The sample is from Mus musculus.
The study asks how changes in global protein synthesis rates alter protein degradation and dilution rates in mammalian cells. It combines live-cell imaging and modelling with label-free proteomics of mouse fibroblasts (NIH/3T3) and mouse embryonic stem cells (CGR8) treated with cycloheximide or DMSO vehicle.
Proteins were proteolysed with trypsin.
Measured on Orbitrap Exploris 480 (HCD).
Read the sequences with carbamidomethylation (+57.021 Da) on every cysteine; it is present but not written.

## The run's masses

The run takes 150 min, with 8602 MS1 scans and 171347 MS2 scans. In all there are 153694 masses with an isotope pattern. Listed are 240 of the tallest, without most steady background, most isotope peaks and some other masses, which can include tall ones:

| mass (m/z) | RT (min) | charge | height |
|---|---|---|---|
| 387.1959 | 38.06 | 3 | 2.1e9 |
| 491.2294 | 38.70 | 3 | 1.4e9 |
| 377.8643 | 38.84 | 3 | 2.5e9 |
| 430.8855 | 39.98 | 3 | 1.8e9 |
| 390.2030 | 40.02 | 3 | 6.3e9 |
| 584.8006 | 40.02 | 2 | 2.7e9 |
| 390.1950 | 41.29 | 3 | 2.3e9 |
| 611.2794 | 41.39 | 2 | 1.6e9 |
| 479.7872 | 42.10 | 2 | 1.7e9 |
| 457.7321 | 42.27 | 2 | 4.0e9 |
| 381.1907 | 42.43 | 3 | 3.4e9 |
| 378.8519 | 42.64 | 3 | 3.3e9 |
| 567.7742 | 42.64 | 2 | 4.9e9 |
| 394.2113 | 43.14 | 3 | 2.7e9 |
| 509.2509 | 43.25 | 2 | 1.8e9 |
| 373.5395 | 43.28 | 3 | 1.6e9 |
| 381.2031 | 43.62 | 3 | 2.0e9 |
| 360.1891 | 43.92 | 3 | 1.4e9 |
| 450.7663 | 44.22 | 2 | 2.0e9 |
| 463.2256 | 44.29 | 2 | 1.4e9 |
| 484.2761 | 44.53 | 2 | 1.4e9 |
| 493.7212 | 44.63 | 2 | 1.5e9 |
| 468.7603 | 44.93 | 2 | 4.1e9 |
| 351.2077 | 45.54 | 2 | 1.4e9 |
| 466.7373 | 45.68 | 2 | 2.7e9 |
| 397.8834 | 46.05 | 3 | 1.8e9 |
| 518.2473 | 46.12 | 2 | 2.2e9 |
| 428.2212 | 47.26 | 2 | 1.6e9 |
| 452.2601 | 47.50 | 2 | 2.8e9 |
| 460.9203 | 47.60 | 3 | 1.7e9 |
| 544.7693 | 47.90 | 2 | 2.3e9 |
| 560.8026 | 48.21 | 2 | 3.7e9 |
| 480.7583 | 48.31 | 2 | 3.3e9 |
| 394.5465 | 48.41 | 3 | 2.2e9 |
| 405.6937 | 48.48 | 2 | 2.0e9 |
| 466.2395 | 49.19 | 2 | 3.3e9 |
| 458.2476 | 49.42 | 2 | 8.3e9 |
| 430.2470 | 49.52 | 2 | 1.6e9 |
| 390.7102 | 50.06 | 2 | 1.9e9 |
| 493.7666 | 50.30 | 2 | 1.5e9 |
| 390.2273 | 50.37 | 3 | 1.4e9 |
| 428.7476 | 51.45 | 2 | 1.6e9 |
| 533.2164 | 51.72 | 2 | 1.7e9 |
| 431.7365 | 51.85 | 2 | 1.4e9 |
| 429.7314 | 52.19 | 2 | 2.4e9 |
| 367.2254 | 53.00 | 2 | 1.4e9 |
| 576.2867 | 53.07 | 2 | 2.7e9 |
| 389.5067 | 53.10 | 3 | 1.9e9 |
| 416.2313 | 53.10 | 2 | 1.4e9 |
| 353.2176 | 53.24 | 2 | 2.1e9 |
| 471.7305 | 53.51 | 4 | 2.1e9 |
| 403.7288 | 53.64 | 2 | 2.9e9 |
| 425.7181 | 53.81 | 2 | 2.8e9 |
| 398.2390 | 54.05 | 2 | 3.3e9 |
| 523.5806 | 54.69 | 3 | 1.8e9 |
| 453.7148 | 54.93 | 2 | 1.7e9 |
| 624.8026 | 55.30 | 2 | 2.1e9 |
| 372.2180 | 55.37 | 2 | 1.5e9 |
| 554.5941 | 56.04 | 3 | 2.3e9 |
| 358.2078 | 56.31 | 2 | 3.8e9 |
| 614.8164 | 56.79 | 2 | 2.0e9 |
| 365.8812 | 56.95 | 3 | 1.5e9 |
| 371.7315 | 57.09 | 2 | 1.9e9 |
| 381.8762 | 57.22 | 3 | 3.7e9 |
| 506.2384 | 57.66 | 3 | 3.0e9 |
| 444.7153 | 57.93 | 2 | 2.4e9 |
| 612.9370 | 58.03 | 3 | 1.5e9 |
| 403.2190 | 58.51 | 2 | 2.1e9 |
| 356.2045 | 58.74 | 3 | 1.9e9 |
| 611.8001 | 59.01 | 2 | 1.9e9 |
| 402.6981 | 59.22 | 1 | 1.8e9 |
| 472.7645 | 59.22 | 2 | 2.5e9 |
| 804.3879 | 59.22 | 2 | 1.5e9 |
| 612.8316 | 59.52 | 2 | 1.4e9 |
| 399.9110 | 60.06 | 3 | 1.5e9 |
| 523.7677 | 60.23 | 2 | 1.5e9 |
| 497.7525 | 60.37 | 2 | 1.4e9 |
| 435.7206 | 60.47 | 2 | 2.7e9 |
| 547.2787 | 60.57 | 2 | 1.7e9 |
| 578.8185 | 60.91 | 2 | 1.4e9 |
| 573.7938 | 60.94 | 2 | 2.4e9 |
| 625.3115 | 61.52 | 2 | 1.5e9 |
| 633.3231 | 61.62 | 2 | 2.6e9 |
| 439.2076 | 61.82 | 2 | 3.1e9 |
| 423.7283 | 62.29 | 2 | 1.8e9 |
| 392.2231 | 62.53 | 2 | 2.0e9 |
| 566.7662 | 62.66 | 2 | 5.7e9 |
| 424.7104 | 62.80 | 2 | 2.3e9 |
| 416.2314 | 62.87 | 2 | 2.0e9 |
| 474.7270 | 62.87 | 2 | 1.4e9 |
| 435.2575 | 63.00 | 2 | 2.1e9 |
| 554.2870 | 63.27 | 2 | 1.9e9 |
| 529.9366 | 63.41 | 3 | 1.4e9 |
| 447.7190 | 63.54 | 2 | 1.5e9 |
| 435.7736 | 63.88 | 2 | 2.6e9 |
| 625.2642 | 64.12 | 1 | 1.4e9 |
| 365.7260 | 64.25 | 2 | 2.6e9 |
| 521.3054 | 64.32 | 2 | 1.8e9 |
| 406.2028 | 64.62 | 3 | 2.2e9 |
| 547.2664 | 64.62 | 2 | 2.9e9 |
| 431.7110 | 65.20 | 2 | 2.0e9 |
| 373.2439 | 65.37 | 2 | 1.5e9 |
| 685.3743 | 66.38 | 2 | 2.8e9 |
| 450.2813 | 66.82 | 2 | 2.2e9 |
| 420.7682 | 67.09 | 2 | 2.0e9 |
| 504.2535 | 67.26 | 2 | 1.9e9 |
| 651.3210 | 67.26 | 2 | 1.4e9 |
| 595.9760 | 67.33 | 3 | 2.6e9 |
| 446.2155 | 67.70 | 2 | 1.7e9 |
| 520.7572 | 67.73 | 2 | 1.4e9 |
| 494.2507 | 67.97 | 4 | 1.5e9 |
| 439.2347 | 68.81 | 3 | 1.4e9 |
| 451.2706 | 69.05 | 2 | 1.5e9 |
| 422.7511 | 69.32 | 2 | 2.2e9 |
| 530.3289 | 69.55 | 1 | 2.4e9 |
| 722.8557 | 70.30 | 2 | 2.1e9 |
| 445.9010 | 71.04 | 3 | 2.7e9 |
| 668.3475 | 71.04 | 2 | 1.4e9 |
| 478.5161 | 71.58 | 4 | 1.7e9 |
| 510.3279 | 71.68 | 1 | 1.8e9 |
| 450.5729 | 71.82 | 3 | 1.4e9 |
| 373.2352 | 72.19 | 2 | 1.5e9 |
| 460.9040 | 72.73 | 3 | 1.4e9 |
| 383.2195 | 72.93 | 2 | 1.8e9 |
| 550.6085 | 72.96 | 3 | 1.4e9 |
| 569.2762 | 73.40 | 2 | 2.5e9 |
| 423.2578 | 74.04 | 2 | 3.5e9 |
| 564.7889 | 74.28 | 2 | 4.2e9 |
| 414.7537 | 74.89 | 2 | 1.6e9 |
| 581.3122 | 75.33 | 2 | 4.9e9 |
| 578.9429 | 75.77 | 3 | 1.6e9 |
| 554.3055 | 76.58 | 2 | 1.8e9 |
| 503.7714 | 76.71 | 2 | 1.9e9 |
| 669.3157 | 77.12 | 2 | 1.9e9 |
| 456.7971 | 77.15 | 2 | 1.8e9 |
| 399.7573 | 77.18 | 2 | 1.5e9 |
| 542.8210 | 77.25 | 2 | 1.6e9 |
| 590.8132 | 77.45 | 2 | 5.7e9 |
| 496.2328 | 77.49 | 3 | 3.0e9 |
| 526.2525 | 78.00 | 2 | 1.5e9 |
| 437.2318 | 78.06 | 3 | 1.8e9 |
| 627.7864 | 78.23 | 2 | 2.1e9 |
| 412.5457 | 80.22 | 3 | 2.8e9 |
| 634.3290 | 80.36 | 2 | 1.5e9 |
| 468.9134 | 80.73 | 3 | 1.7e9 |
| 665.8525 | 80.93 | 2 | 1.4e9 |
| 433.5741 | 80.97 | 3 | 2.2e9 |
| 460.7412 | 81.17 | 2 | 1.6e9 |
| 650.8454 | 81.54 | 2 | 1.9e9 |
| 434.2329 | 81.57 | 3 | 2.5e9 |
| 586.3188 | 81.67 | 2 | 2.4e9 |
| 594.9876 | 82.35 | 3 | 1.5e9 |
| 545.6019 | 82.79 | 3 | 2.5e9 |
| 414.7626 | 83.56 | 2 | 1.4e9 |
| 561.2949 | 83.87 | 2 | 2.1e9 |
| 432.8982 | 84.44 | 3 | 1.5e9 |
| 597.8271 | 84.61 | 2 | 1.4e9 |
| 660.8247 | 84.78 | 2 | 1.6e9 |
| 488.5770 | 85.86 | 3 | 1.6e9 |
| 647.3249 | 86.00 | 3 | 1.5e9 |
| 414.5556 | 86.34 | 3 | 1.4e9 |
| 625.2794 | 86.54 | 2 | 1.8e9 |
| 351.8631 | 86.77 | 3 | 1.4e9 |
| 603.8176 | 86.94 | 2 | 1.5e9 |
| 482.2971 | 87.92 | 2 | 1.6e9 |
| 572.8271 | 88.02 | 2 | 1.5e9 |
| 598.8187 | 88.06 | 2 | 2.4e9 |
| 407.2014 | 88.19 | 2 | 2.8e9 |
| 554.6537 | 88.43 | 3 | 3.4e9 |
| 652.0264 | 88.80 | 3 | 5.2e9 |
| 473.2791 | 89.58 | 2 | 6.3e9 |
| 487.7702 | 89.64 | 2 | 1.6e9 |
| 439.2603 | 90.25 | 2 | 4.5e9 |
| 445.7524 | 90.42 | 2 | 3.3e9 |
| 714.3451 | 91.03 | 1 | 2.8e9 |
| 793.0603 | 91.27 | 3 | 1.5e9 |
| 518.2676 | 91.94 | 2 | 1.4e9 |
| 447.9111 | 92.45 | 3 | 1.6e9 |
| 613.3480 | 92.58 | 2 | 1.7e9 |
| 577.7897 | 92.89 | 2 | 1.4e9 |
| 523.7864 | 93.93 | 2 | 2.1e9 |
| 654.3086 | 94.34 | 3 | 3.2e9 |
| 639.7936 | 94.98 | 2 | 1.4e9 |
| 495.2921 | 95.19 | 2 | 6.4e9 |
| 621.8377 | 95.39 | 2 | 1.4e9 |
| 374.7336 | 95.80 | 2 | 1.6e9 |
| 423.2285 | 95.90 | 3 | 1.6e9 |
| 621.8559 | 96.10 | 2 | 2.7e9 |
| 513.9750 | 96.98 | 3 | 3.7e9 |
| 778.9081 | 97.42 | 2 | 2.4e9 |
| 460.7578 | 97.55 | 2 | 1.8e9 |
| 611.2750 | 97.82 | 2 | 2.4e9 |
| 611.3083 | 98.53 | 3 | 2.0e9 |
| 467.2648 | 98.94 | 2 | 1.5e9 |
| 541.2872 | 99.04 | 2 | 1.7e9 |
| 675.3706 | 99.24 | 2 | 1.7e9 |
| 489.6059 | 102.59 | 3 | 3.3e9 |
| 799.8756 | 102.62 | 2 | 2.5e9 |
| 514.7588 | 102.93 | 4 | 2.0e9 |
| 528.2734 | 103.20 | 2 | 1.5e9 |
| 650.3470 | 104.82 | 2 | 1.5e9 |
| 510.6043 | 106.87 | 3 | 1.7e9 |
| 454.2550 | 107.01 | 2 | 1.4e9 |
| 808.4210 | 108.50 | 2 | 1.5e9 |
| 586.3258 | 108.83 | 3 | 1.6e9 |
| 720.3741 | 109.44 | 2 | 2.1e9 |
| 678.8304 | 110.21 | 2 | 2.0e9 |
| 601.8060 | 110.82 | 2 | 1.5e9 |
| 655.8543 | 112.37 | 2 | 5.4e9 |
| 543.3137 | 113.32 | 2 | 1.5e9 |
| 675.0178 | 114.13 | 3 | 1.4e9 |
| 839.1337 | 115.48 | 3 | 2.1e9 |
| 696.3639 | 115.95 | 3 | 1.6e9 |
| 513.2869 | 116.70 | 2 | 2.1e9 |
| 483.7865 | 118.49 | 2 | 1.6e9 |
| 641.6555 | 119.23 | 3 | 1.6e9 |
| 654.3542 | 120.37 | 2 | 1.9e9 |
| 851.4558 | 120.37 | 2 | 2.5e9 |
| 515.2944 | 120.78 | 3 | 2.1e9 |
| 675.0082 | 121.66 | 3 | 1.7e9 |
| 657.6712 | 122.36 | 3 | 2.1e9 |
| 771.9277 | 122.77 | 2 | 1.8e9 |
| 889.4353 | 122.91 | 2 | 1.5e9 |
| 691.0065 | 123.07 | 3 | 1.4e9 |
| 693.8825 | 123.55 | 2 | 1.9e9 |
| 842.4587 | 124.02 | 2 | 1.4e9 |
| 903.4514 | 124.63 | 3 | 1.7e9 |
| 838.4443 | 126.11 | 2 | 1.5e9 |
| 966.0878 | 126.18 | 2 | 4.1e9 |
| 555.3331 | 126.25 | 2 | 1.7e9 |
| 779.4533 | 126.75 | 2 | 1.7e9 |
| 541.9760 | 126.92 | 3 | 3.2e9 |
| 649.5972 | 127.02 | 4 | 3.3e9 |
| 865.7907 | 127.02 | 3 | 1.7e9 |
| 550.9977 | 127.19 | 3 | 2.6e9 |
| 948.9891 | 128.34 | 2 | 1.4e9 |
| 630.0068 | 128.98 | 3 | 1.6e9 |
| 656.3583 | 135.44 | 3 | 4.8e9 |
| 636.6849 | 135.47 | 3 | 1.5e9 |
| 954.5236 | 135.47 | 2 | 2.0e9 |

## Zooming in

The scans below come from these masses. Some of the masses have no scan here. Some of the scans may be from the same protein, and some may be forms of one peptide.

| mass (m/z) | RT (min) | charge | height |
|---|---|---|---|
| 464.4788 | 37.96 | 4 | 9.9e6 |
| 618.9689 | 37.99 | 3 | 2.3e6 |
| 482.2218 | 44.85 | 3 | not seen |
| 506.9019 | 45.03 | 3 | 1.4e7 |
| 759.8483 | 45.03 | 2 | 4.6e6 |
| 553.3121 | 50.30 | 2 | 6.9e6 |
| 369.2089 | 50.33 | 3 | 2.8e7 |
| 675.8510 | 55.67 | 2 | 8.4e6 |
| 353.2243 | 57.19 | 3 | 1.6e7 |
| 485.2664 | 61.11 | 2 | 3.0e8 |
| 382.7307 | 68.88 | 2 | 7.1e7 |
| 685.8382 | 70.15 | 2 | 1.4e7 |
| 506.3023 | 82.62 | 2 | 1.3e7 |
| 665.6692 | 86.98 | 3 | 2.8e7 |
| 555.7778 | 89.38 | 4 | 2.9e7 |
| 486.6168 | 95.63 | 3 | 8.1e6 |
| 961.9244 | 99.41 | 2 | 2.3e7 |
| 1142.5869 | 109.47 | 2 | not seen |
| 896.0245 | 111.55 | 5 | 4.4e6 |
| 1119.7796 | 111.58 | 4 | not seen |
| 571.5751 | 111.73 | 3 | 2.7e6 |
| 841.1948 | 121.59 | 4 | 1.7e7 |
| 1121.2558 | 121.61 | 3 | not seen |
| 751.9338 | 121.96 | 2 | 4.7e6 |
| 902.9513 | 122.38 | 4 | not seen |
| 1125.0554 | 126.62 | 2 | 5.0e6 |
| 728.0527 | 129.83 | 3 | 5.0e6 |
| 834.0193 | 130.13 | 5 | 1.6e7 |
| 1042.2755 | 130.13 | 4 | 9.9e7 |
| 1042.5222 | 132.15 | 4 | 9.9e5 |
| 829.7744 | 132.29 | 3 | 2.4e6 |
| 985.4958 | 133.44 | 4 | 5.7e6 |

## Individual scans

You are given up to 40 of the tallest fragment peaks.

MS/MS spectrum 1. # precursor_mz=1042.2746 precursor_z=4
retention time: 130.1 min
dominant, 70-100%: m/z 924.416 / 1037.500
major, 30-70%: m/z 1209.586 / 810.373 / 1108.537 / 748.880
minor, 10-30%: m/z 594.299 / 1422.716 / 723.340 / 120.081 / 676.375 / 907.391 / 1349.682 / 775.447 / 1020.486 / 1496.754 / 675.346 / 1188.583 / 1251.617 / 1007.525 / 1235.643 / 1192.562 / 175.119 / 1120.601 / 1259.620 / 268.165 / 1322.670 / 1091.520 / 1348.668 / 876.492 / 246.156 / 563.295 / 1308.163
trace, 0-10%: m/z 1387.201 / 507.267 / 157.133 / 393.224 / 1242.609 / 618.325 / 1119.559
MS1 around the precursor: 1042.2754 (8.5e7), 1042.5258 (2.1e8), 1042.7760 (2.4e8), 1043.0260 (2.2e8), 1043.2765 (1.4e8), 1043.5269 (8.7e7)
Likeliest peptide: AALPSHVVTMLDNFPTNLHPMSQLSAAITALNSESNFAR
Posterior probability: 99%
Peak identities: 120.081 [Imm-F]; 175.119 [y1]; 246.156 [y2]; 393.224 [y3]; 507.267 [y4]; 563.295 [int. PTNLH]; 594.299 [y5]; 618.325 [b12^2+]; 675.346 [b13^2+]; 676.375 [b7]; 723.340 [y6]; 748.880 [b14^2+]; 775.447 [b8]; 810.373 [y7]; 876.492 [b9]; 907.391 [y8-17]; 924.416 [y8]; 1007.525 [b10]; 1037.500 [y9]; 1091.520 [y10-17]; 1108.537 [y10]; 1192.562 [y11-17]; 1209.586 [y11]; 1235.643 [b12]; 1242.609 [b23-18^2+]; 1251.617 [b23^2+]; 1308.163 [b24^2+]; 1322.670 [y12]; 1349.682 [b13]; 1387.201 [b26^2+]; 1422.716 [b27^2+]; 1496.754 [b14]

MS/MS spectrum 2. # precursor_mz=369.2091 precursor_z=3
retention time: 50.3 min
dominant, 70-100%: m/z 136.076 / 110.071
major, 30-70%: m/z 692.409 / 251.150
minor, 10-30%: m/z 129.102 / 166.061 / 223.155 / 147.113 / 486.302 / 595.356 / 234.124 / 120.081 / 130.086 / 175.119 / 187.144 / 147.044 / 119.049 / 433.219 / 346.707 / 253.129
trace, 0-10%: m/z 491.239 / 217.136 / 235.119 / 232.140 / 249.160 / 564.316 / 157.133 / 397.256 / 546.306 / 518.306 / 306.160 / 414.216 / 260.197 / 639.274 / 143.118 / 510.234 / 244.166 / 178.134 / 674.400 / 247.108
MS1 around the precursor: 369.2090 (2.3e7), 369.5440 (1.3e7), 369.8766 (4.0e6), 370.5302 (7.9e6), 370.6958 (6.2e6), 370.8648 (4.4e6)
Likeliest peptide: YLHPPTHLK
Posterior probability: 99%
Peak identities: 110.071 [Imm-H]; 129.102 [y1-18]; 130.086 [y1-17]; 136.076 [Imm-Y]; 147.113 [y1]; 223.155 [int. LH-28]; 235.119 [int. HP]; 249.160 [a2]; 251.150 [int. LH]; 260.197 [y2]; 346.707 [y6^2+]; 397.256 [y3]; 414.216 [b3]; 433.219 [int. HPPT]; 546.306 [int. PPTHL]; 595.356 [y5]; 674.400 [y6-18]; 692.409 [y6]

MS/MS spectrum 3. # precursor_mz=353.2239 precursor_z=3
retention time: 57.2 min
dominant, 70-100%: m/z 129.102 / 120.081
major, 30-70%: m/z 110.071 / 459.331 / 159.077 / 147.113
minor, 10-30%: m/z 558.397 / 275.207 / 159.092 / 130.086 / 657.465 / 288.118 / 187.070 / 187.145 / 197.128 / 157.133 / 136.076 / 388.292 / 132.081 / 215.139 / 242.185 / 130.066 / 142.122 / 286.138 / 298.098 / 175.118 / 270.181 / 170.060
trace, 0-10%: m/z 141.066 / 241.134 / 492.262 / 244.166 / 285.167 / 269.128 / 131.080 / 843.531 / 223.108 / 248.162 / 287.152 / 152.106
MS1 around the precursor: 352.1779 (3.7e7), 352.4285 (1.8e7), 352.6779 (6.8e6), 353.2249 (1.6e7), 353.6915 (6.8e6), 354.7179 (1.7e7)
Likeliest peptide: LTGEVVALKK
Posterior probability: 99%
Peak identities: 129.102 [y1-18]; 130.086 [y1-17]; 147.113 [y1]; 187.145 [a2]; 197.128 [b2-18]; 215.139 [b2]; 244.166 [a3]; 270.181 [int. VVA]; 275.207 [y2]; 286.138 [int. GEV]; 288.118 [int. TGE]; 388.292 [y3]; 459.331 [y4]; 558.397 [y5]; 657.465 [y6]; 843.531 [y8]

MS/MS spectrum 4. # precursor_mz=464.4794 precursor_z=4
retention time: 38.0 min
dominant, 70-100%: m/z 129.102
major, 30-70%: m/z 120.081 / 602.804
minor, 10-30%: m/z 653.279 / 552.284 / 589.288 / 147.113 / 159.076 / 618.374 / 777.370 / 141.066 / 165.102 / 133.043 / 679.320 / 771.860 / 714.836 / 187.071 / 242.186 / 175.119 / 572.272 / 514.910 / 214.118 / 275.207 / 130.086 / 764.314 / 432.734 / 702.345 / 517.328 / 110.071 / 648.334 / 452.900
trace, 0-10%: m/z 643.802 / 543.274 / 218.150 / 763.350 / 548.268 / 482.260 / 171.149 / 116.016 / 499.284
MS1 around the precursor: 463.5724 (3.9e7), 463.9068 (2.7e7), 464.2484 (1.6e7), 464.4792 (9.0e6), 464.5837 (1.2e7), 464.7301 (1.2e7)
Likeliest peptide: GGVVNAAKDEHETDEKR
Posterior probability: 99%
Peak identities: 110.071 [Imm-H]; 175.119 [y1]; 214.118 [b3]; 514.910 [y13^3+]; 643.802 [y10^2+]; 648.334 [y5]; 679.320 [y11^2+]; 714.836 [y12^2+]; 763.350 [y13-17^2+]; 771.860 [y13^2+]; 777.370 [y6]

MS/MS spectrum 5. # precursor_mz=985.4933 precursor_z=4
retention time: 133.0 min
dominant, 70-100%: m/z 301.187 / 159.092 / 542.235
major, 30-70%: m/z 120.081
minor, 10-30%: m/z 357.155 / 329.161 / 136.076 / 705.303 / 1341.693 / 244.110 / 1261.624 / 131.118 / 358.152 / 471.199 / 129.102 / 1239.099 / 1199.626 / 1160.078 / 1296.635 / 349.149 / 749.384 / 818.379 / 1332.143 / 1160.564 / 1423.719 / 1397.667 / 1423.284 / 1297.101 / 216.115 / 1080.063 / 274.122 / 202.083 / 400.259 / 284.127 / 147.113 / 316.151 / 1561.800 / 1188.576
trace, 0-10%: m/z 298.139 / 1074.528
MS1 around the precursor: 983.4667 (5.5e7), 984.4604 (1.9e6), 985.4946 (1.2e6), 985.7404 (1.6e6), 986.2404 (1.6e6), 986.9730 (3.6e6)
Likeliest peptide: AALPSHVVTMLDNFPTNLHPMSQLSAAITALNSESNF
Posterior probability: 40%
Not ruled out: something unlisted (60%)
Peak identities: 120.081 [Imm-F]; 349.149 [y3-18]

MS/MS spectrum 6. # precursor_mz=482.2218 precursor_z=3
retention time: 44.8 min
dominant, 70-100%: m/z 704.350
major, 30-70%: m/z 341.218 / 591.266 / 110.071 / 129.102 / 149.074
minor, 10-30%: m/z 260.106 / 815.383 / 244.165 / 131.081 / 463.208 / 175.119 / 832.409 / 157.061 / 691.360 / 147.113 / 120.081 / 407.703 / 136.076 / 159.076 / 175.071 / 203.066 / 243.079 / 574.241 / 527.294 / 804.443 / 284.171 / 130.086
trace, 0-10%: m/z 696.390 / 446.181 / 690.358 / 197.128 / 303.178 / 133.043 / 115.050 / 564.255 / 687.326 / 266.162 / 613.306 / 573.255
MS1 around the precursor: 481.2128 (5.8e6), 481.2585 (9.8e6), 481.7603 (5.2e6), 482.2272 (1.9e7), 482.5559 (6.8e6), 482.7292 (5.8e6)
Likeliest peptide: SDEECKFAHPPK
Posterior probability: 90%
Peak identities: 110.071 [Imm-H]; 120.081 [Imm-F]; 129.102 [y1-18]; 130.086 [y1-17]; 133.043 [Imm-C(cam)]; 147.113 [y1]; 175.071 [a2]; 203.066 [b2]; 244.165 [y2]; 341.218 [y3]

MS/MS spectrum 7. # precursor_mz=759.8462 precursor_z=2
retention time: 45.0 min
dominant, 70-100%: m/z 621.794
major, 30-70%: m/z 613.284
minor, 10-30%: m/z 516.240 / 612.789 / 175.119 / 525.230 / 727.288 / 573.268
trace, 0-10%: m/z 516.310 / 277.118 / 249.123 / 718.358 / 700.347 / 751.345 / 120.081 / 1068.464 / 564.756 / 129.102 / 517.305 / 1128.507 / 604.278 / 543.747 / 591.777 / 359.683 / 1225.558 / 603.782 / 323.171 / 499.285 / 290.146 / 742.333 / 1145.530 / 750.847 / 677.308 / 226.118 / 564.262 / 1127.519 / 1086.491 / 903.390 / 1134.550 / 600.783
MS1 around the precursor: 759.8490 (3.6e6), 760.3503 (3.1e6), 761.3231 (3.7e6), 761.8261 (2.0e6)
Likeliest peptide: FEPPQSDSDGQRR
Posterior probability: 90%
Peak identities: 120.081 [Imm-F]; 175.119 [y1]; 226.118 [int. PQ]; 249.123 [a2]; 277.118 [b2]; 323.171 [int. PPQ]; 359.683 [y6^2+]; 525.230 [int. PPQSD]; 564.262 [y10-18^2+]; 564.756 [y10-17^2+]; 573.268 [y10^2+]; 612.789 [y11-18^2+]; 613.284 [y11-17^2+]; 621.794 [y11^2+]; 677.308 [y12-18^2+]; 700.347 [y6-18]; 718.358 [y6]; 750.847 [p-18^2+]; 903.390 [y8-17]; 1127.519 [y10-18]; 1128.507 [y10-17]; 1145.530 [y10]; 1225.558 [y11-17]

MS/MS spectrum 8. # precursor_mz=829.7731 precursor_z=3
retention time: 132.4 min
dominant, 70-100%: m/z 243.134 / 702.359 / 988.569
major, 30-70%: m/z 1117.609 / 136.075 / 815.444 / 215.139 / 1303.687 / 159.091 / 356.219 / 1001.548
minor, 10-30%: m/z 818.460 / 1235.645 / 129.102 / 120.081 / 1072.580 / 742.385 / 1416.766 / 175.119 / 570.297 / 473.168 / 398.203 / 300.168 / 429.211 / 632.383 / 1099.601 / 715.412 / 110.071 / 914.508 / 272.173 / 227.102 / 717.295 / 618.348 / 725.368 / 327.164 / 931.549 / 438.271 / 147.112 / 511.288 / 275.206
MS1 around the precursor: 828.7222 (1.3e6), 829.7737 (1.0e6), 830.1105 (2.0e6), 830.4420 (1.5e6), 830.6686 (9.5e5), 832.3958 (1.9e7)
Likeliest peptide: QNWSLLPTQAIYASVLPGELMR
Posterior probability: 90%
Peak identities: 136.075 [Imm-Y]; 159.091 [Imm-W]; 175.119 [y1]; 327.164 [int. PTQ]; 398.203 [int. PTQA]; 511.288 [int. PTQAI]; 702.359 [y6]; 725.368 [b6-17]; 742.385 [b6]; 815.444 [y7]; 914.508 [y8]; 1001.548 [y9]; 1072.580 [y10]; 1235.645 [y11]

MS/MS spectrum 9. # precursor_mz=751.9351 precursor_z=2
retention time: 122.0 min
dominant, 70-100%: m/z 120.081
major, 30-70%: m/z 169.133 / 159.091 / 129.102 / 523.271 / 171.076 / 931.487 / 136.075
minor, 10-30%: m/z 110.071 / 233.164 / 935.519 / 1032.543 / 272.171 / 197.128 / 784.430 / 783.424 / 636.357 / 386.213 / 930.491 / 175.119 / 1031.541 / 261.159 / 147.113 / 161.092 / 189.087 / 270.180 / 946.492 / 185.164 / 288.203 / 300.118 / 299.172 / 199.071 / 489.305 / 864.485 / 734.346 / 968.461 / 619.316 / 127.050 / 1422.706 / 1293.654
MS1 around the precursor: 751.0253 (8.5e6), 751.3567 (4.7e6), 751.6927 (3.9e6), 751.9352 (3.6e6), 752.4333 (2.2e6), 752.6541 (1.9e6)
Likeliest peptide: GVIANIALFDGVVSK
Posterior probability: 90%
Peak identities: 120.081 [Imm-F]; 129.102 [a2]; 147.113 [y1]; 270.180 [b3]; 299.172 [int. IAN]; 489.305 [y5]; 864.485 [y8]; 935.519 [y9]

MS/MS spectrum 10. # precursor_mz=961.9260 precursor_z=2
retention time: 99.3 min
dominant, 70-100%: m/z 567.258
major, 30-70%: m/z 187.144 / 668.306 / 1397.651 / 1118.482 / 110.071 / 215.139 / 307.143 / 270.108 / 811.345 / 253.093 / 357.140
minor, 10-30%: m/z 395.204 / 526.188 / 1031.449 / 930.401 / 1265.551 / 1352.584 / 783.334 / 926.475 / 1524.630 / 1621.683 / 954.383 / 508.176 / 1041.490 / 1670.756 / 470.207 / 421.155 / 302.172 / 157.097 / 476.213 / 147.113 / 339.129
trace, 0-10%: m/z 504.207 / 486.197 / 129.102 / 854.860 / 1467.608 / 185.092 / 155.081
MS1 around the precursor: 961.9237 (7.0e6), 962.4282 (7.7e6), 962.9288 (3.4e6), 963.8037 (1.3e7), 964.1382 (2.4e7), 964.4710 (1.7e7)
Likeliest peptide: TLSPGDSFSTFDTPYCK
Posterior probability: 90%
Peak identities: 129.102 [y1-18]; 147.113 [y1]; 155.081 [int. PG]; 157.097 [int. SP-28]; 185.092 [int. SP]; 187.144 [a2]; 215.139 [b2]; 270.108 [int. PGD]; 302.172 [b3]; 307.143 [y2]; 357.140 [int. SPGD]; 421.155 [int. PYC]; 470.207 [y3]; 504.207 [int. PGDSF]; 567.258 [y4]; 668.306 [y5]; 783.334 [y6]; 811.345 [y14^2+]; 854.860 [y15^2+]; 930.401 [y7]; 1031.449 [y8]; 1118.482 [y9]; 1265.551 [y10]; 1352.584 [y11]; 1467.608 [y12]; 1524.630 [y13]; 1621.683 [y14]

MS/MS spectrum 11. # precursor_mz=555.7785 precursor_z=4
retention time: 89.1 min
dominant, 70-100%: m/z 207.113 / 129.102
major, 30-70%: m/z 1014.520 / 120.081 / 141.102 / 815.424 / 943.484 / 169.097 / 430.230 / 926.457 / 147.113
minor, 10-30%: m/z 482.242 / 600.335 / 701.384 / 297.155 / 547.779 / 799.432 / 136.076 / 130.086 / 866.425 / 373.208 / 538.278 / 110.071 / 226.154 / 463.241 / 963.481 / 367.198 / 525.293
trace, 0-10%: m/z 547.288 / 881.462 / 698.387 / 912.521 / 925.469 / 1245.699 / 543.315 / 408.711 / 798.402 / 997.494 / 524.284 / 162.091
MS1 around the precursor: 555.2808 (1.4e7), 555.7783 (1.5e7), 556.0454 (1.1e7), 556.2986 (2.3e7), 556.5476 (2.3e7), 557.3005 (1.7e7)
Likeliest peptide: no reliable match
Part of the spectrum fits: SFPKDDASKPVHLTAFLGYK (4+), giving 147.113 [y1]; 367.198 [y3]; 698.387 [y6]; 799.432 [y7]; 912.521 [y8]; 1245.699 [y11]

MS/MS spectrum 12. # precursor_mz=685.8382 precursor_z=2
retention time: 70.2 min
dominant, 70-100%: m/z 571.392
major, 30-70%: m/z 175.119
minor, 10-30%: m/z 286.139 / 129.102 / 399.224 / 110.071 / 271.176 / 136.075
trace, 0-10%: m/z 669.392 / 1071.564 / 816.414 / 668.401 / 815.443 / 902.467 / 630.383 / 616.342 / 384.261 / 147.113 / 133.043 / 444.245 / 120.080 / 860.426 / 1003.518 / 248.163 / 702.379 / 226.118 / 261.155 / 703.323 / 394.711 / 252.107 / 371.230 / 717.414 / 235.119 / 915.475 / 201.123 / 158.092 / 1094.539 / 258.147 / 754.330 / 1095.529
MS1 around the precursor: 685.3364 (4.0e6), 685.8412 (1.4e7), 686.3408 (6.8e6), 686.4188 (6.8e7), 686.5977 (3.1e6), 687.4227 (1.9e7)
Likeliest peptide: GFYTSGAAPSVSAR
Posterior probability: 85%
Not ruled out: something unlisted (15%)
Peak identities: 120.080 [Imm-F]; 136.075 [Imm-Y]; 158.092 [y1-17]; 175.119 [y1]; 258.147 [int. VSA]; 399.224 [y9-18^2+]; 616.342 [y6]; 815.443 [y9]; 902.467 [y10]; 1003.518 [y11]
Probable co-eluting peptide: SKDKEDLVCSAALHNPQESPATLTK (4+), giving 147.113 [y1]; 248.163 [y2]; 630.383 [y6]; 703.323 [b6]; 717.414 [y7]; 816.414 [b7]; 915.475 [b8]; 1071.564 [y10]

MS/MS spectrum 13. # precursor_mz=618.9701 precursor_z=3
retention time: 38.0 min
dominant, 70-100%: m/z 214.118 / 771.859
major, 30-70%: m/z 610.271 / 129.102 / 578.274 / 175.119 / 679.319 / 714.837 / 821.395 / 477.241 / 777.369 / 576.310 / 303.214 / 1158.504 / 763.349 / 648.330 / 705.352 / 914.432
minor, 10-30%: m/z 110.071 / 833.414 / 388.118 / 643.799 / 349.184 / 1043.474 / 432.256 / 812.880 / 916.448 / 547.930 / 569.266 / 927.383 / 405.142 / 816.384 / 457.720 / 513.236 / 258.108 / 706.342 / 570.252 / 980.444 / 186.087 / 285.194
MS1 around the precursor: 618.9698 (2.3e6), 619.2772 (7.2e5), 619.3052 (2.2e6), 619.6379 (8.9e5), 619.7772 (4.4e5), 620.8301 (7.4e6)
The same neutral mass as scan 4, at another charge and at about the same time. Recurring here: scan 4's b3, y1, y5, y6, y10^2+, y11^2+, y12^2+ and y13^2+.
Likeliest peptide: GGVVNAAKDEHETDEKR
Posterior probability: 99%
Peak identities: 110.071 [Imm-H]; 175.119 [y1]; 186.087 [int. NA]; 214.118 [b3]; 303.214 [y2]; 432.256 [y3]; 457.720 [y7^2+]; 513.236 [y8-18^2+]; 547.930 [y14^3+]; 643.799 [y10^2+]; 648.330 [y5]; 679.319 [y11^2+]; 714.837 [y12^2+]; 763.349 [y13-17^2+]; 771.859 [y13^2+]; 777.369 [y6]; 812.880 [y14-17^2+]; 821.395 [y14^2+]; 914.432 [y7]; 1043.474 [y8]; 1158.504 [y9]
Probable co-eluting peptide: QEM[Oxidation]QEVQSSR (2+), giving 258.108 [b2]; 349.184 [y3]; 405.142 [b3]; 477.241 [y4]; 576.310 [y5]; 705.352 [y6]; 833.414 [y7]; 980.444 [y8]

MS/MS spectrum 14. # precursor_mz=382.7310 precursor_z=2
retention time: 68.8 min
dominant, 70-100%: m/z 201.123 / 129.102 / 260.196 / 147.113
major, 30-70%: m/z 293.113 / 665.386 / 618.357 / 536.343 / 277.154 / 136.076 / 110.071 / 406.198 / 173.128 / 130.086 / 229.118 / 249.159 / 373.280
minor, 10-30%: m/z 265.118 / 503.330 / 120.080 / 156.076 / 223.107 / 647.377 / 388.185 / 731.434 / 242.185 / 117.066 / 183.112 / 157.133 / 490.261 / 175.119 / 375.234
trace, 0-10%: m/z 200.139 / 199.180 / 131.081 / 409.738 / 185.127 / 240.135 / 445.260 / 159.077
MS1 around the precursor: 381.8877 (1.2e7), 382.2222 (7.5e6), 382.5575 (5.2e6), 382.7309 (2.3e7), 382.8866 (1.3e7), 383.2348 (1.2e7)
Likeliest peptide: no confident match

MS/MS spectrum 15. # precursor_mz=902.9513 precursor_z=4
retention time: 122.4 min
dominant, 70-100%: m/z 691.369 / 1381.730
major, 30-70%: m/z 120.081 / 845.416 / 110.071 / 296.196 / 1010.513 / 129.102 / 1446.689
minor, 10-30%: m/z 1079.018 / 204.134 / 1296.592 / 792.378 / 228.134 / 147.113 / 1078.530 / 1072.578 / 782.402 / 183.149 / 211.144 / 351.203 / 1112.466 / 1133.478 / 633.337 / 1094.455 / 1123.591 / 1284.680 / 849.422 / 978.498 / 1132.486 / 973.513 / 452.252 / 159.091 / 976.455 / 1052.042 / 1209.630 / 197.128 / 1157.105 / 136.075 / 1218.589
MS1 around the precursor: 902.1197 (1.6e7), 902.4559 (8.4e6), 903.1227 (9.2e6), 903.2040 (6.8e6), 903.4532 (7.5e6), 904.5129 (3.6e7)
Likeliest peptide: SDLFFHDYSIAPLFVQENYLHVKPVAAGGDMK
Posterior probability: 90%
Peak identities: 110.071 [Imm-H]; 120.081 [Imm-F]; 129.102 [y1-18]; 136.075 [Imm-Y]; 147.113 [y1]; 845.416 [y9]; 973.513 [y10]; 978.498 [y18^2+]; 1052.042 [y19^2+]; 1072.578 [y11]; 1094.455 [b9-18]; 1112.466 [b9]; 1157.105 [y21^2+]; 1209.630 [y12]; 1296.592 [b11]

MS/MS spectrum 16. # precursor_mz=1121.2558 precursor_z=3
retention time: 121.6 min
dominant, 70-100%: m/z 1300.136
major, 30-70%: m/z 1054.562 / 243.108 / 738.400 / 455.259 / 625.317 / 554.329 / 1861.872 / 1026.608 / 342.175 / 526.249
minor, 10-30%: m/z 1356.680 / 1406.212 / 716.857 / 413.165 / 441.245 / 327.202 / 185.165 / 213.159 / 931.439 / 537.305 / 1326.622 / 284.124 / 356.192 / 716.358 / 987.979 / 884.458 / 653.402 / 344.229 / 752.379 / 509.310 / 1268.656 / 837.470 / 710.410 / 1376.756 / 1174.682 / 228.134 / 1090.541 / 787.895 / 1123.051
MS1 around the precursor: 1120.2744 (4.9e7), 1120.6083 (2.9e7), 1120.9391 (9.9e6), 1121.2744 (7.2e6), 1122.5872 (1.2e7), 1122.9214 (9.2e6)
Likeliest peptide: AAQHQANQAAVAAQAAAAAATVMAFPPGALHPLPK
Posterior probability: 60%
Not ruled out: something unlisted (40%)
Peak identities: 716.358 [b15^2+]; 716.857 [b15^2+ isotope]; 1026.608 [y10]; 1090.541 [b11]

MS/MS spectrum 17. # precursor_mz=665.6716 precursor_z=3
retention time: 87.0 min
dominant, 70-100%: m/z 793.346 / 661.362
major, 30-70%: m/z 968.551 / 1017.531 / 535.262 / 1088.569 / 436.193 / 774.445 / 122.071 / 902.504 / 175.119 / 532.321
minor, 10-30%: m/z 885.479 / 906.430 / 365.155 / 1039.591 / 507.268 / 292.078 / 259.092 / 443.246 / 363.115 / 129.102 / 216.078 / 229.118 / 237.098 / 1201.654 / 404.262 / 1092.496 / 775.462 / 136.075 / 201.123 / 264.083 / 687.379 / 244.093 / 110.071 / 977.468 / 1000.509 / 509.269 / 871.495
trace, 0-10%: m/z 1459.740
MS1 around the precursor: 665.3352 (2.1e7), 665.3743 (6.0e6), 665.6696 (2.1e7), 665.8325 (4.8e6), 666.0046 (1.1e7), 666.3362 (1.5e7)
Likeliest peptide: unidentified

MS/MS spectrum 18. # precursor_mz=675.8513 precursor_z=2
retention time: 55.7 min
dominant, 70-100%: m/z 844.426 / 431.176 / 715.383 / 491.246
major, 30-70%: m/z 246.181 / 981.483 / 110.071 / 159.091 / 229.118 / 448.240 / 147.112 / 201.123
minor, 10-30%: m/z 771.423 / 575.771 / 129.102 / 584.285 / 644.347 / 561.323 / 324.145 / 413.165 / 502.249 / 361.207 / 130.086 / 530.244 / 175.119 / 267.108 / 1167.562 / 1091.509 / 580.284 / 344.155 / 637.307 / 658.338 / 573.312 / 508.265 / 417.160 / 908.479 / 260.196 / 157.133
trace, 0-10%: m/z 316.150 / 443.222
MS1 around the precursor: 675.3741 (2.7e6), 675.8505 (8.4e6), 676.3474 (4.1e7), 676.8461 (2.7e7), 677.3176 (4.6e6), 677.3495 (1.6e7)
Likeliest peptide: SGAQVHPEGVELK
Posterior probability: 90%
Peak identities: 110.071 [Imm-H]; 129.102 [y1-18]; 130.086 [y1-17]; 147.112 [y1]; 260.196 [y2]; 344.155 [b4]; 443.222 [b5]; 580.284 [b6]; 771.423 [y7]; 908.479 [y8]; 1091.509 [b11]
Probable co-eluting peptide: ALWHEAAQAQAR (2+), giving 175.119 [y1]; 508.265 [b4]; 573.312 [y5]; 637.307 [b5]; 644.347 [y6]; 715.383 [y7]; 844.426 [y8]; 981.483 [y9]; 1167.562 [y10]

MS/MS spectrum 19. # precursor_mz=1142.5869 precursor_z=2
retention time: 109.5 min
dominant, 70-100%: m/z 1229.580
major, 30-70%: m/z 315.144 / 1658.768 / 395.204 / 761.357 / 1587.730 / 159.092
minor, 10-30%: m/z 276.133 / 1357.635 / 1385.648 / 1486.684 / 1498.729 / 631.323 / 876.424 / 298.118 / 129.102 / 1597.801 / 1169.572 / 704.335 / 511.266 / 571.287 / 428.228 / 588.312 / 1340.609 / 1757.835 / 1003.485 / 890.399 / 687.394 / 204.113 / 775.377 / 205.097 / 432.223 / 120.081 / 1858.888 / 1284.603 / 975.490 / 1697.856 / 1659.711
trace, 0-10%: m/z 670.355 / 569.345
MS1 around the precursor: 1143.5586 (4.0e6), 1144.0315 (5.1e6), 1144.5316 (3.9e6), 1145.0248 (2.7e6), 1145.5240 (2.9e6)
Likeliest peptide: GVVNFAVVITDGHVTGSPCGGIK
Posterior probability: 90%
Peak identities: 120.081 [Imm-F]; 129.102 [a2]; 432.223 [int. VNFA]; 571.287 [b6-17]; 588.312 [b6]; 631.323 [y6]; 670.355 [b7-17]; 775.377 [y8]; 876.424 [y9]; 975.490 [y10]; 1169.572 [y12]; 1284.603 [y13]; 1385.648 [y14]; 1498.729 [y15]; 1597.801 [y16]
Probable co-eluting peptide: WQLTVATEQPELEGPPDGYR (2+), giving 315.144 [b2]; 395.204 [y3]; 428.228 [b3]; 704.335 [y6]; 761.357 [y7]; 890.399 [y8]; 1003.485 [y9]; 1229.580 [y11]; 1357.635 [y12]; 1486.684 [y13]; 1587.730 [y14]; 1658.768 [y15]; 1757.835 [y16]; 1858.888 [y17]

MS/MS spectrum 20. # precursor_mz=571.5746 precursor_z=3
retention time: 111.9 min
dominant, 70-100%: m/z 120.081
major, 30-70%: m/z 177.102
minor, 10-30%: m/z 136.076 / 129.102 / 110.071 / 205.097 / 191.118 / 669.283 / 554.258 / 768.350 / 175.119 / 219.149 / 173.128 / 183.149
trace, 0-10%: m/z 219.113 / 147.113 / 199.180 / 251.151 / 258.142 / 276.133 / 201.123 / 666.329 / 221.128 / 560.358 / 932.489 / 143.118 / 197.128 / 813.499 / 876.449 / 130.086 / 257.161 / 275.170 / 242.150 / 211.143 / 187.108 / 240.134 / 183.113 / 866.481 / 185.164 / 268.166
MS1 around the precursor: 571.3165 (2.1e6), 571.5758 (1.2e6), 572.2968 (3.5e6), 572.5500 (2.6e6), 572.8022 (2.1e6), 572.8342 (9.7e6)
Likeliest peptide: no reliable match

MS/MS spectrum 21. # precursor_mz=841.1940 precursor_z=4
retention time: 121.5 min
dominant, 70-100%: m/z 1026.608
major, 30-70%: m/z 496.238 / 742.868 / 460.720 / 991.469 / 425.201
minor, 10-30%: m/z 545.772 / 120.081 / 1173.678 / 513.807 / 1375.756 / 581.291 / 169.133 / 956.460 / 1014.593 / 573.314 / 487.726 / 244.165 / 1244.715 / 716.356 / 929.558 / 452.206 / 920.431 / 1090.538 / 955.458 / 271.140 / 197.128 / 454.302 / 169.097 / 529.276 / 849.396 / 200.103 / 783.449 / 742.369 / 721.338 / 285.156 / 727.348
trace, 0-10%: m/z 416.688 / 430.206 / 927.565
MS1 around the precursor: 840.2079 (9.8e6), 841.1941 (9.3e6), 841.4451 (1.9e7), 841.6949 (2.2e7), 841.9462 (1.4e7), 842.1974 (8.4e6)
Likeliest peptide: AAQHQANQAAVAAQAAAAAATVMAFPPGALHPLPK
Posterior probability: 90%
Peak identities: 120.081 [Imm-F]; 200.103 [int. AQ]; 244.165 [y2]; 271.140 [b3]; 285.156 [int. AAAA]; 416.688 [b8-17^2+]; 425.201 [b8^2+]; 452.206 [b9-17^2+]; 454.302 [y4]; 460.720 [b9^2+]; 487.726 [b10-17^2+]; 496.238 [b10^2+]; 513.807 [y10^2+]; 545.772 [b11^2+]; 573.314 [y17^3+]; 581.291 [b12^2+]; 716.356 [b15^2+]; 721.338 [b7]; 742.868 [b16-18^2+]; 849.396 [b8]; 920.431 [b9]; 929.558 [y9]; 991.469 [b10]; 1026.608 [y10]; 1090.538 [b11]; 1173.678 [y11]; 1244.715 [y12]; 1375.756 [y13]

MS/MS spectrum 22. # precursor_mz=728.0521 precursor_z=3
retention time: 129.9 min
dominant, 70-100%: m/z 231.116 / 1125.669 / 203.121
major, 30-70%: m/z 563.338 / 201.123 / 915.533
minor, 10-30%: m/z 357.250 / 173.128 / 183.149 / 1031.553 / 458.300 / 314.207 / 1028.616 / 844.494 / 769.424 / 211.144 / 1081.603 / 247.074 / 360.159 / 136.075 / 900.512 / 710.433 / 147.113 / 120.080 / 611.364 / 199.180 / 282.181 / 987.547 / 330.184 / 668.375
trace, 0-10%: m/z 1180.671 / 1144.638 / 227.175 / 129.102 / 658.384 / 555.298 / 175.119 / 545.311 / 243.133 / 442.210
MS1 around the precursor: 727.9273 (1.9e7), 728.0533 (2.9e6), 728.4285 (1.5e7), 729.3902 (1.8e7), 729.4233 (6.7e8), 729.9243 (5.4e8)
Likeliest peptide: MDILLNGNMVEELVTVVHR
Posterior probability: 90%
Peak identities: 175.119 [y1]; 247.074 [b2]; 360.159 [b3]; 611.364 [y5]; 710.433 [y6]; 1081.603 [y9]; 1180.671 [y10]

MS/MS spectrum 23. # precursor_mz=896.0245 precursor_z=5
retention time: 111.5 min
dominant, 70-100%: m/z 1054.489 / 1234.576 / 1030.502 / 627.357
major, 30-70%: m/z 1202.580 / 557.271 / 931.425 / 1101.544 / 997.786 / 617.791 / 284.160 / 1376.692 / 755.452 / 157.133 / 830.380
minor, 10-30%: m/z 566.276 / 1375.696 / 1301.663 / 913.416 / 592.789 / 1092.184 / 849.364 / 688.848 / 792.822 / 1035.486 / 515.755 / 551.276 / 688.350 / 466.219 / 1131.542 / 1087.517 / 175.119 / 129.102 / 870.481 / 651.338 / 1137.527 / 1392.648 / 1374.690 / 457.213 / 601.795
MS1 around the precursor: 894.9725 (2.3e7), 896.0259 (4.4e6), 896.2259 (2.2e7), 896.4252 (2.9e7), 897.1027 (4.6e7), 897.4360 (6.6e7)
Likeliest peptide: ALCDRDVTVTAIGIGDMFHETHESENLYSIACDKPQQVR
Posterior probability: 90%
Peak identities: 157.133 [a2]; 175.119 [y1]; 457.213 [b8-18^2+]; 466.219 [b8^2+]; 515.755 [b9^2+]; 551.276 [y9^2+]; 557.271 [b10-18^2+]; 566.276 [b10^2+]; 592.789 [b11-18^2+]; 601.795 [b11^2+]; 627.357 [y5]; 651.338 [y11^2+]; 755.452 [y6]; 830.380 [b7]; 870.481 [y7]; 913.416 [b8-18]; 931.425 [b8]; 997.786 [y25^3+]; 1030.502 [b9]; 1035.486 [y26^3+]; 1054.489 [y27^3+]; 1087.517 [y18^2+]; 1092.184 [y28^3+]; 1101.544 [y9]; 1131.542 [b10]; 1202.580 [b11]; 1301.663 [y11]

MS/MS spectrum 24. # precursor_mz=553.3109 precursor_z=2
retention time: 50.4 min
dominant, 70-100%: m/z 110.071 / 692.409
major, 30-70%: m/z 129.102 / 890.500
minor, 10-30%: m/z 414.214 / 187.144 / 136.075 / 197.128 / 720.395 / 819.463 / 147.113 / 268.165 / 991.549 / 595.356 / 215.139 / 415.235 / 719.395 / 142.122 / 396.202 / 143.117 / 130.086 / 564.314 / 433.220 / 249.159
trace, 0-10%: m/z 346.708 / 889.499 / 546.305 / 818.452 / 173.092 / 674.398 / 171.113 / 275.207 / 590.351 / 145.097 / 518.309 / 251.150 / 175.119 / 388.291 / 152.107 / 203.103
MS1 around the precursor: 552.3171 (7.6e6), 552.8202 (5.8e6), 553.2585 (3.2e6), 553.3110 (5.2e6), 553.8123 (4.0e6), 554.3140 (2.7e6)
Same neutral mass as scan 2, in a different charge state and at about the same time. The peaks in common include that scan's b3, y1, y5, y6 and y6^2+.
Likeliest peptide: YLHPPTHLK
Posterior probability: 99%
Peak identities: 110.071 [Imm-H]; 129.102 [y1-18]; 130.086 [y1-17]; 136.075 [Imm-Y]; 147.113 [y1]; 249.159 [a2]; 251.150 [int. LH]; 346.708 [y6^2+]; 396.202 [b3-18]; 414.214 [b3]; 415.235 [y7^2+]; 433.220 [int. HPPT]; 546.305 [int. PPTHL]; 595.356 [y5]; 674.398 [y6-18]; 692.409 [y6]
Probable co-eluting peptide: LTAVESDLKK (2+), giving 215.139 [b2]; 275.207 [y2]; 388.291 [y3]; 590.351 [y5]; 719.395 [y6]; 889.499 [y8]

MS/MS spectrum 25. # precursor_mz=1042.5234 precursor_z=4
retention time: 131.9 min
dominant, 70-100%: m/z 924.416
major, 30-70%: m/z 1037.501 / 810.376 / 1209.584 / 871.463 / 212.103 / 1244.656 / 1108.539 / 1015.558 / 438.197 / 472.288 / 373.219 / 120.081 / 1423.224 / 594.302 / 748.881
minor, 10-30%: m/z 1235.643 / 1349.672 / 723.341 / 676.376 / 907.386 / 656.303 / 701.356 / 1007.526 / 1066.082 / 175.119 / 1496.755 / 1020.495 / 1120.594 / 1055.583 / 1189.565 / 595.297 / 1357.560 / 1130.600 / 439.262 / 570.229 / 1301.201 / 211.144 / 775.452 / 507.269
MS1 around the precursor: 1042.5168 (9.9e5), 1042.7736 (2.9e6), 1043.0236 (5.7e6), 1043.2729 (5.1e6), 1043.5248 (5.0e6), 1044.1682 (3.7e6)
Likeliest peptide: AALPSHVVTMLDNFPTNLHPMSQLSAAITALNSESNFAR picked at isotope +1
Posterior probability: 55%
Not ruled out: AALPSHVVTMLDNFPTN[Deamidated]LHPMSQLSAAITALNSESNFAR (15%); AALPSHVVTMLDNFPTNLHPMSQ[Deamidated]LSAAITALNSESNFAR (10%); something unlisted (20%)
Peak identities (first sequence): 120.081 [Imm-F]; 175.119 [y1]; 211.144 [int. LP]; 507.269 [y4]; 594.302 [y5]; 676.376 [b7]; 723.341 [y6]; 748.881 [b14^2+]; 775.452 [b8]; 810.376 [y7]; 907.386 [y8-17]; 924.416 [y8]; 1007.526 [b10]; 1037.501 [y9]; 1108.539 [y10]; 1209.584 [y11]; 1235.643 [b12]; 1496.755 [b14]

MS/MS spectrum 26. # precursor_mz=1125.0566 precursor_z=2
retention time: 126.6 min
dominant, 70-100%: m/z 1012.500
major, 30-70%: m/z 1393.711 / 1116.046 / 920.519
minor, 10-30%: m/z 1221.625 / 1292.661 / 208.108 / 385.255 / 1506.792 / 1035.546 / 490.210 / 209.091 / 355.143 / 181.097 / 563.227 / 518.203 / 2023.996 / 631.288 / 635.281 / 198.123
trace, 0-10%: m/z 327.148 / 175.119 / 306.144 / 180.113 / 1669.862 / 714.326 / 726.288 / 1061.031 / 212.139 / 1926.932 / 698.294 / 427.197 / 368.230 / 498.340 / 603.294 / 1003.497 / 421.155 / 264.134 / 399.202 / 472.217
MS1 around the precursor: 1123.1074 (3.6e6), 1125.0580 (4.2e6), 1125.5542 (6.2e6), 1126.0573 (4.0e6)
Likeliest peptide: QPPPCYLTAWDSSTFLPLR
Posterior probability: 99%
Peak identities: 175.119 [y1]; 198.123 [a2]; 208.108 [b2-18]; 209.091 [b2-17]; 306.144 [b3-17]; 355.143 [int. PPC]; 368.230 [y3-17]; 385.255 [y3]; 421.155 [int. PCY]; 498.340 [y4]; 518.203 [int. PPCY]; 563.227 [b5-17]; 631.288 [int. PPCYL]; 635.281 [int. PCYLT]; 726.288 [b6-17]; 920.519 [y8]; 1003.497 [y17-18^2+]; 1012.500 [y17^2+]; 1035.546 [y9]; 1061.031 [y18^2+]; 1116.046 [p-18^2+]; 1221.625 [y10]; 1292.661 [y11]; 1393.711 [y12]; 1506.792 [y13]; 1669.862 [y14]; 1926.932 [y16]; 2023.996 [y17]

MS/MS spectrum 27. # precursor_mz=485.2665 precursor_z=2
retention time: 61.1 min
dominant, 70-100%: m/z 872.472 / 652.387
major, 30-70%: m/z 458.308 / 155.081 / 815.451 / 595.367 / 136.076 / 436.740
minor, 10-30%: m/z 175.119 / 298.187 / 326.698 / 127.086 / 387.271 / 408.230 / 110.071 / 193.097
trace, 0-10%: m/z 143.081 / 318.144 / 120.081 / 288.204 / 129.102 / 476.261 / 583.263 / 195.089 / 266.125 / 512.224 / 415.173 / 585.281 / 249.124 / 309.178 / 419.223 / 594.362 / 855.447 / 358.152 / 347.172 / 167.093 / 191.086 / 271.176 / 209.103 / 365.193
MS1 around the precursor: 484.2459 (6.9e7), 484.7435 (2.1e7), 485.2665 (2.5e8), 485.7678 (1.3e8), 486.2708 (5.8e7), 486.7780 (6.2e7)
Likeliest peptide: PGYGHAVLR
Posterior probability: 99%
Peak identities: 110.071 [Imm-H]; 127.086 [a2]; 136.076 [Imm-Y]; 155.081 [b2]; 167.093 [int. GH-28]; 175.119 [y1]; 195.089 [int. GH]; 209.103 [int. HA]; 266.125 [int. GHA]; 271.176 [y2-17]; 288.204 [y2]; 298.187 [y5^2+]; 318.144 [b3]; 326.698 [y6^2+]; 358.152 [int. YGH]; 365.193 [int. GHAV]; 387.271 [y3]; 408.230 [y7^2+]; 415.173 [int. GYGH]; 436.740 [y8^2+]; 458.308 [y4]; 476.261 [p-18^2+]; 512.224 [b5]; 583.263 [b6]; 595.367 [y5]; 652.387 [y6]; 815.451 [y7]; 855.447 [y8-17]; 872.472 [y8]

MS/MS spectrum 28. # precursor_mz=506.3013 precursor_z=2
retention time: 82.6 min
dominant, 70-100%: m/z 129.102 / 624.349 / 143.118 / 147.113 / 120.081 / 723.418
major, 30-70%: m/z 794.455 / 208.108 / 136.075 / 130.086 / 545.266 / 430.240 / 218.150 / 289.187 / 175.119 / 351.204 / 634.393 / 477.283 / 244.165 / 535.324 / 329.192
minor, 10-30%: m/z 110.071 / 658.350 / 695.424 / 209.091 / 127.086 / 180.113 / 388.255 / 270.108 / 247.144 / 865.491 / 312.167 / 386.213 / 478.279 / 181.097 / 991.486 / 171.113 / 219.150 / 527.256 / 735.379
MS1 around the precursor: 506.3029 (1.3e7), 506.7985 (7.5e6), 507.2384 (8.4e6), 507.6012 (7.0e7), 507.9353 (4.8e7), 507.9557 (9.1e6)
Likeliest peptide: TPGLRTPAAK
Posterior probability: 65%
Not ruled out: something unlisted (35%)
Peak identities: 129.102 [y1-18]; 130.086 [y1-17]; 147.113 [y1]; 171.113 [a2]; 181.097 [b2-18]; 218.150 [y2]; 289.187 [y3]; 351.204 [b4-18]; 695.424 [a7]; 723.418 [b7]; 794.455 [b8]; 865.491 [b9]

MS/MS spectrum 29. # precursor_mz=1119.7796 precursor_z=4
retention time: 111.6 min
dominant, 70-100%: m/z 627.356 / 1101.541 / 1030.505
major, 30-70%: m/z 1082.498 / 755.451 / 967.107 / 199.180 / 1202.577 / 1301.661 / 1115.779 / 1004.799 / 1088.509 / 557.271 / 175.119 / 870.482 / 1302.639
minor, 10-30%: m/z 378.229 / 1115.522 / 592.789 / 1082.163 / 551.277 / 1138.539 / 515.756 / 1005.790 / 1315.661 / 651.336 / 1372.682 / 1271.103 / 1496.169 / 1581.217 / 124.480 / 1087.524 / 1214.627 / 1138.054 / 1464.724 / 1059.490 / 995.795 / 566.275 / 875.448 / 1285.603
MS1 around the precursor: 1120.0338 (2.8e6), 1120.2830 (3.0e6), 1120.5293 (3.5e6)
Same neutral mass as scan 23, at another charge and at about the same time. The peaks in common include scan 23's y5, y6, y7, y9, y9^2+, y11, y11^2+ and y18^2+.
Likeliest peptide: ALCDRDVTVTAIGIGDMFHETHESENLYSIACDKPQQVR
Posterior probability: 90%
Peak identities: 175.119 [y1]; 378.229 [y6^2+]; 515.756 [b9^2+]; 551.277 [y9^2+]; 557.271 [b10-18^2+]; 566.275 [b10^2+]; 592.789 [b11-18^2+]; 627.356 [y5]; 651.336 [y11^2+]; 755.451 [y6]; 870.482 [y7]; 967.107 [b26^3+]; 1004.799 [b27^3+]; 1030.505 [b9]; 1087.524 [y18^2+]; 1101.541 [y9]; 1115.522 [p-17^4+]; 1115.779 [p-17^4+ isotope]; 1138.054 [y19^2+]; 1202.577 [b11]; 1214.627 [y10]; 1271.103 [y21^2+]; 1301.661 [y11]; 1315.661 [b12]; 1372.682 [b13]; 1464.724 [y12]; 1496.169 [y25^2+]; 1581.217 [y27^2+]

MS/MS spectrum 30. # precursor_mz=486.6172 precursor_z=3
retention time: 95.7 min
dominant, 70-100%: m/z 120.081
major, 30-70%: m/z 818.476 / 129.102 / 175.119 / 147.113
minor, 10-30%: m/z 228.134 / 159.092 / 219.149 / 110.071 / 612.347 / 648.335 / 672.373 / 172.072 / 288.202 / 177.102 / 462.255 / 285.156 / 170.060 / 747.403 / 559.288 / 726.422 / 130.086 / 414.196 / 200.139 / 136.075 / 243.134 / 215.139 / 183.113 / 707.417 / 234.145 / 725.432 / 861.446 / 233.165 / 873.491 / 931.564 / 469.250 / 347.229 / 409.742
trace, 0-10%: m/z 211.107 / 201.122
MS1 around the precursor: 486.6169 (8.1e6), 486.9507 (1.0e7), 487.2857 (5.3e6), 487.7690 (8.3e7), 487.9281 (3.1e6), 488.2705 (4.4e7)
Likeliest peptide: IGNIEIPKDAFIK
Posterior probability: 85%
Not ruled out: something unlisted (15%)
Peak identities: 120.081 [Imm-F]; 129.102 [y1-18]; 130.086 [y1-17]; 147.113 [y1]; 285.156 [b3]; 409.742 [y7^2+]; 414.196 [int. GNIE]; 559.288 [int. PKDAF]; 672.373 [int. PKDAFI]; 818.476 [y7]; 931.564 [y8]

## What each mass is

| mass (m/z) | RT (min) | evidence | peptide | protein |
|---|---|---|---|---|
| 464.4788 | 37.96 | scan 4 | GGVVNAAKDEHETDEKR | U2surp |
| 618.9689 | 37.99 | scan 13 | GGVVNAAKDEHETDEKR | U2surp |
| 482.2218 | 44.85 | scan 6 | SDEECKFAHPPK | Mbnl2 |
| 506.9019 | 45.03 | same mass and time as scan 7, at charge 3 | FEPPQSDSDGQRR | U2surp |
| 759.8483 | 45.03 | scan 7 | FEPPQSDSDGQRR | U2surp |
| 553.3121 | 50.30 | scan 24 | YLHPPTHLK | Mbnl2 |
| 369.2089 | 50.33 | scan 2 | YLHPPTHLK | Mbnl2 |
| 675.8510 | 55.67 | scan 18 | SGAQVHPEGVELK | Preb |
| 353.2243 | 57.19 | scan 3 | LTGEVVALKK | Cdk2 |
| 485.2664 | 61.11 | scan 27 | PGYGHAVLR | Cs |
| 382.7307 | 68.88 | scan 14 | unassigned | - |
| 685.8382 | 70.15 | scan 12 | GFYTSGAAPSVSAR | Rfc1 |
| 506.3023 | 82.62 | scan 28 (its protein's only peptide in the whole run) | TPGLRTPAAK (uncertain) | Cdca8, if the peptide is right (rests on one peptide) |
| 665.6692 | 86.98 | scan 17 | unassigned | - |
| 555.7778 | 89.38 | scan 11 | unassigned | - |
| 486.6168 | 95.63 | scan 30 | IGNIEIPKDAFIK | Guf1 |
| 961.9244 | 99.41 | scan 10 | TLSPGDSFSTFDTPYCK | - |
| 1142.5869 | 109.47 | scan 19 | GVVNFAVVITDGHVTGSPCGGIK | Col6a2 |
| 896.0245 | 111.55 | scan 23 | ALCDRDVTVTAIGIGDMFHETHESENLYSIACDKPQQVR | Col6a2 |
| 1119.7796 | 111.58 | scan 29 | ALCDRDVTVTAIGIGDMFHETHESENLYSIACDKPQQVR | Col6a2 |
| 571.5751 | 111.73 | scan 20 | unassigned | - |
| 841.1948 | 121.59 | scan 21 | AAQHQANQAAVAAQAAAAAATVMAFPPGALHPLPK | a variant or close relative of Mbnl2 |
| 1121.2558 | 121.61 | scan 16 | AAQHQANQAAVAAQAAAAAATVMAFPPGALHPLPK (uncertain) | a variant or close relative of Mbnl2, if the peptide is right |
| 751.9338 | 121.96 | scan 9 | GVIANIALFDGVVSK | Guf1 |
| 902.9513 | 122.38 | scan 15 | SDLFFHDYSIAPLFVQENYLHVKPVAAGGDMK | Rfc1 |
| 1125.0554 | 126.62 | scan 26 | QPPPCYLTAWDSSTFLPLR | Preb |
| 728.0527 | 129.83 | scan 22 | MDILLNGNMVEELVTVVHR | Guf1 |
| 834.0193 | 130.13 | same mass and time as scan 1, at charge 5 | AALPSHVVTMLDNFPTNLHPMSQLSAAITALNSESNFAR | Cs |
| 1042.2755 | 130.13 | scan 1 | AALPSHVVTMLDNFPTNLHPMSQLSAAITALNSESNFAR | Cs |
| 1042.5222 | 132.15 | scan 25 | AALPSHVVTMLDNFPTNLHPMSQLSAAITALNSESNFAR picked at isotope +1 (modification uncertain) | Cs |
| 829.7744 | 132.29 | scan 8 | QNWSLLPTQAIYASVLPGELMR | Rfc1 |
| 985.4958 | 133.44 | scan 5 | AALPSHVVTMLDNFPTNLHPMSQLSAAITALNSESNF (only a guess) | Cs, if the peptide is right |

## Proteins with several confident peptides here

- Scans 1, 25 and 27: 2 peptides of Citrate synthase, mitochondrial (Cs, Q9CZU6). These scans cover residues 145-183 and 343-351 of its 464 residues. Scan 5 may belong here too.
- Scans 2, 6, 21 and 24: 3 peptides of Muscleblind-like protein 2 (Mbnl2, Q8C181) or of its close relatives. Scan 16 may belong here too.
- Scans 4, 7 and 13: 2 peptides of U2 snRNP-associated SURP motif-containing protein (U2surp, Q6NV83). These scans cover residues 138-154 and 231-243 of its 1029 residues.
- Scans 8, 12 and 15: 3 peptides of Replication factor C subunit 1 (Rfc1, P35601). These scans cover residues 685-698, 855-886 and 913-934 of its 1131 residues.
- Scans 9, 22 and 30: 3 peptides of Translation factor Guf1, mitochondrial (Guf1, Q8C3X4). These scans cover residues 250-264, 536-554 and 631-643 of its 651 residues.
- Scans 18 and 26: 2 peptides of Guanine nucleotide-exchange factor SEC12 (Preb, Q9WUQ2). These scans cover residues 128-140 and 276-294 of its 417 residues.
- Scans 19, 23 and 29: 2 peptides of Collagen alpha-2(VI) chain (Col6a2, Q02788). These scans cover residues 167-189 and 761-799 of its 1034 residues.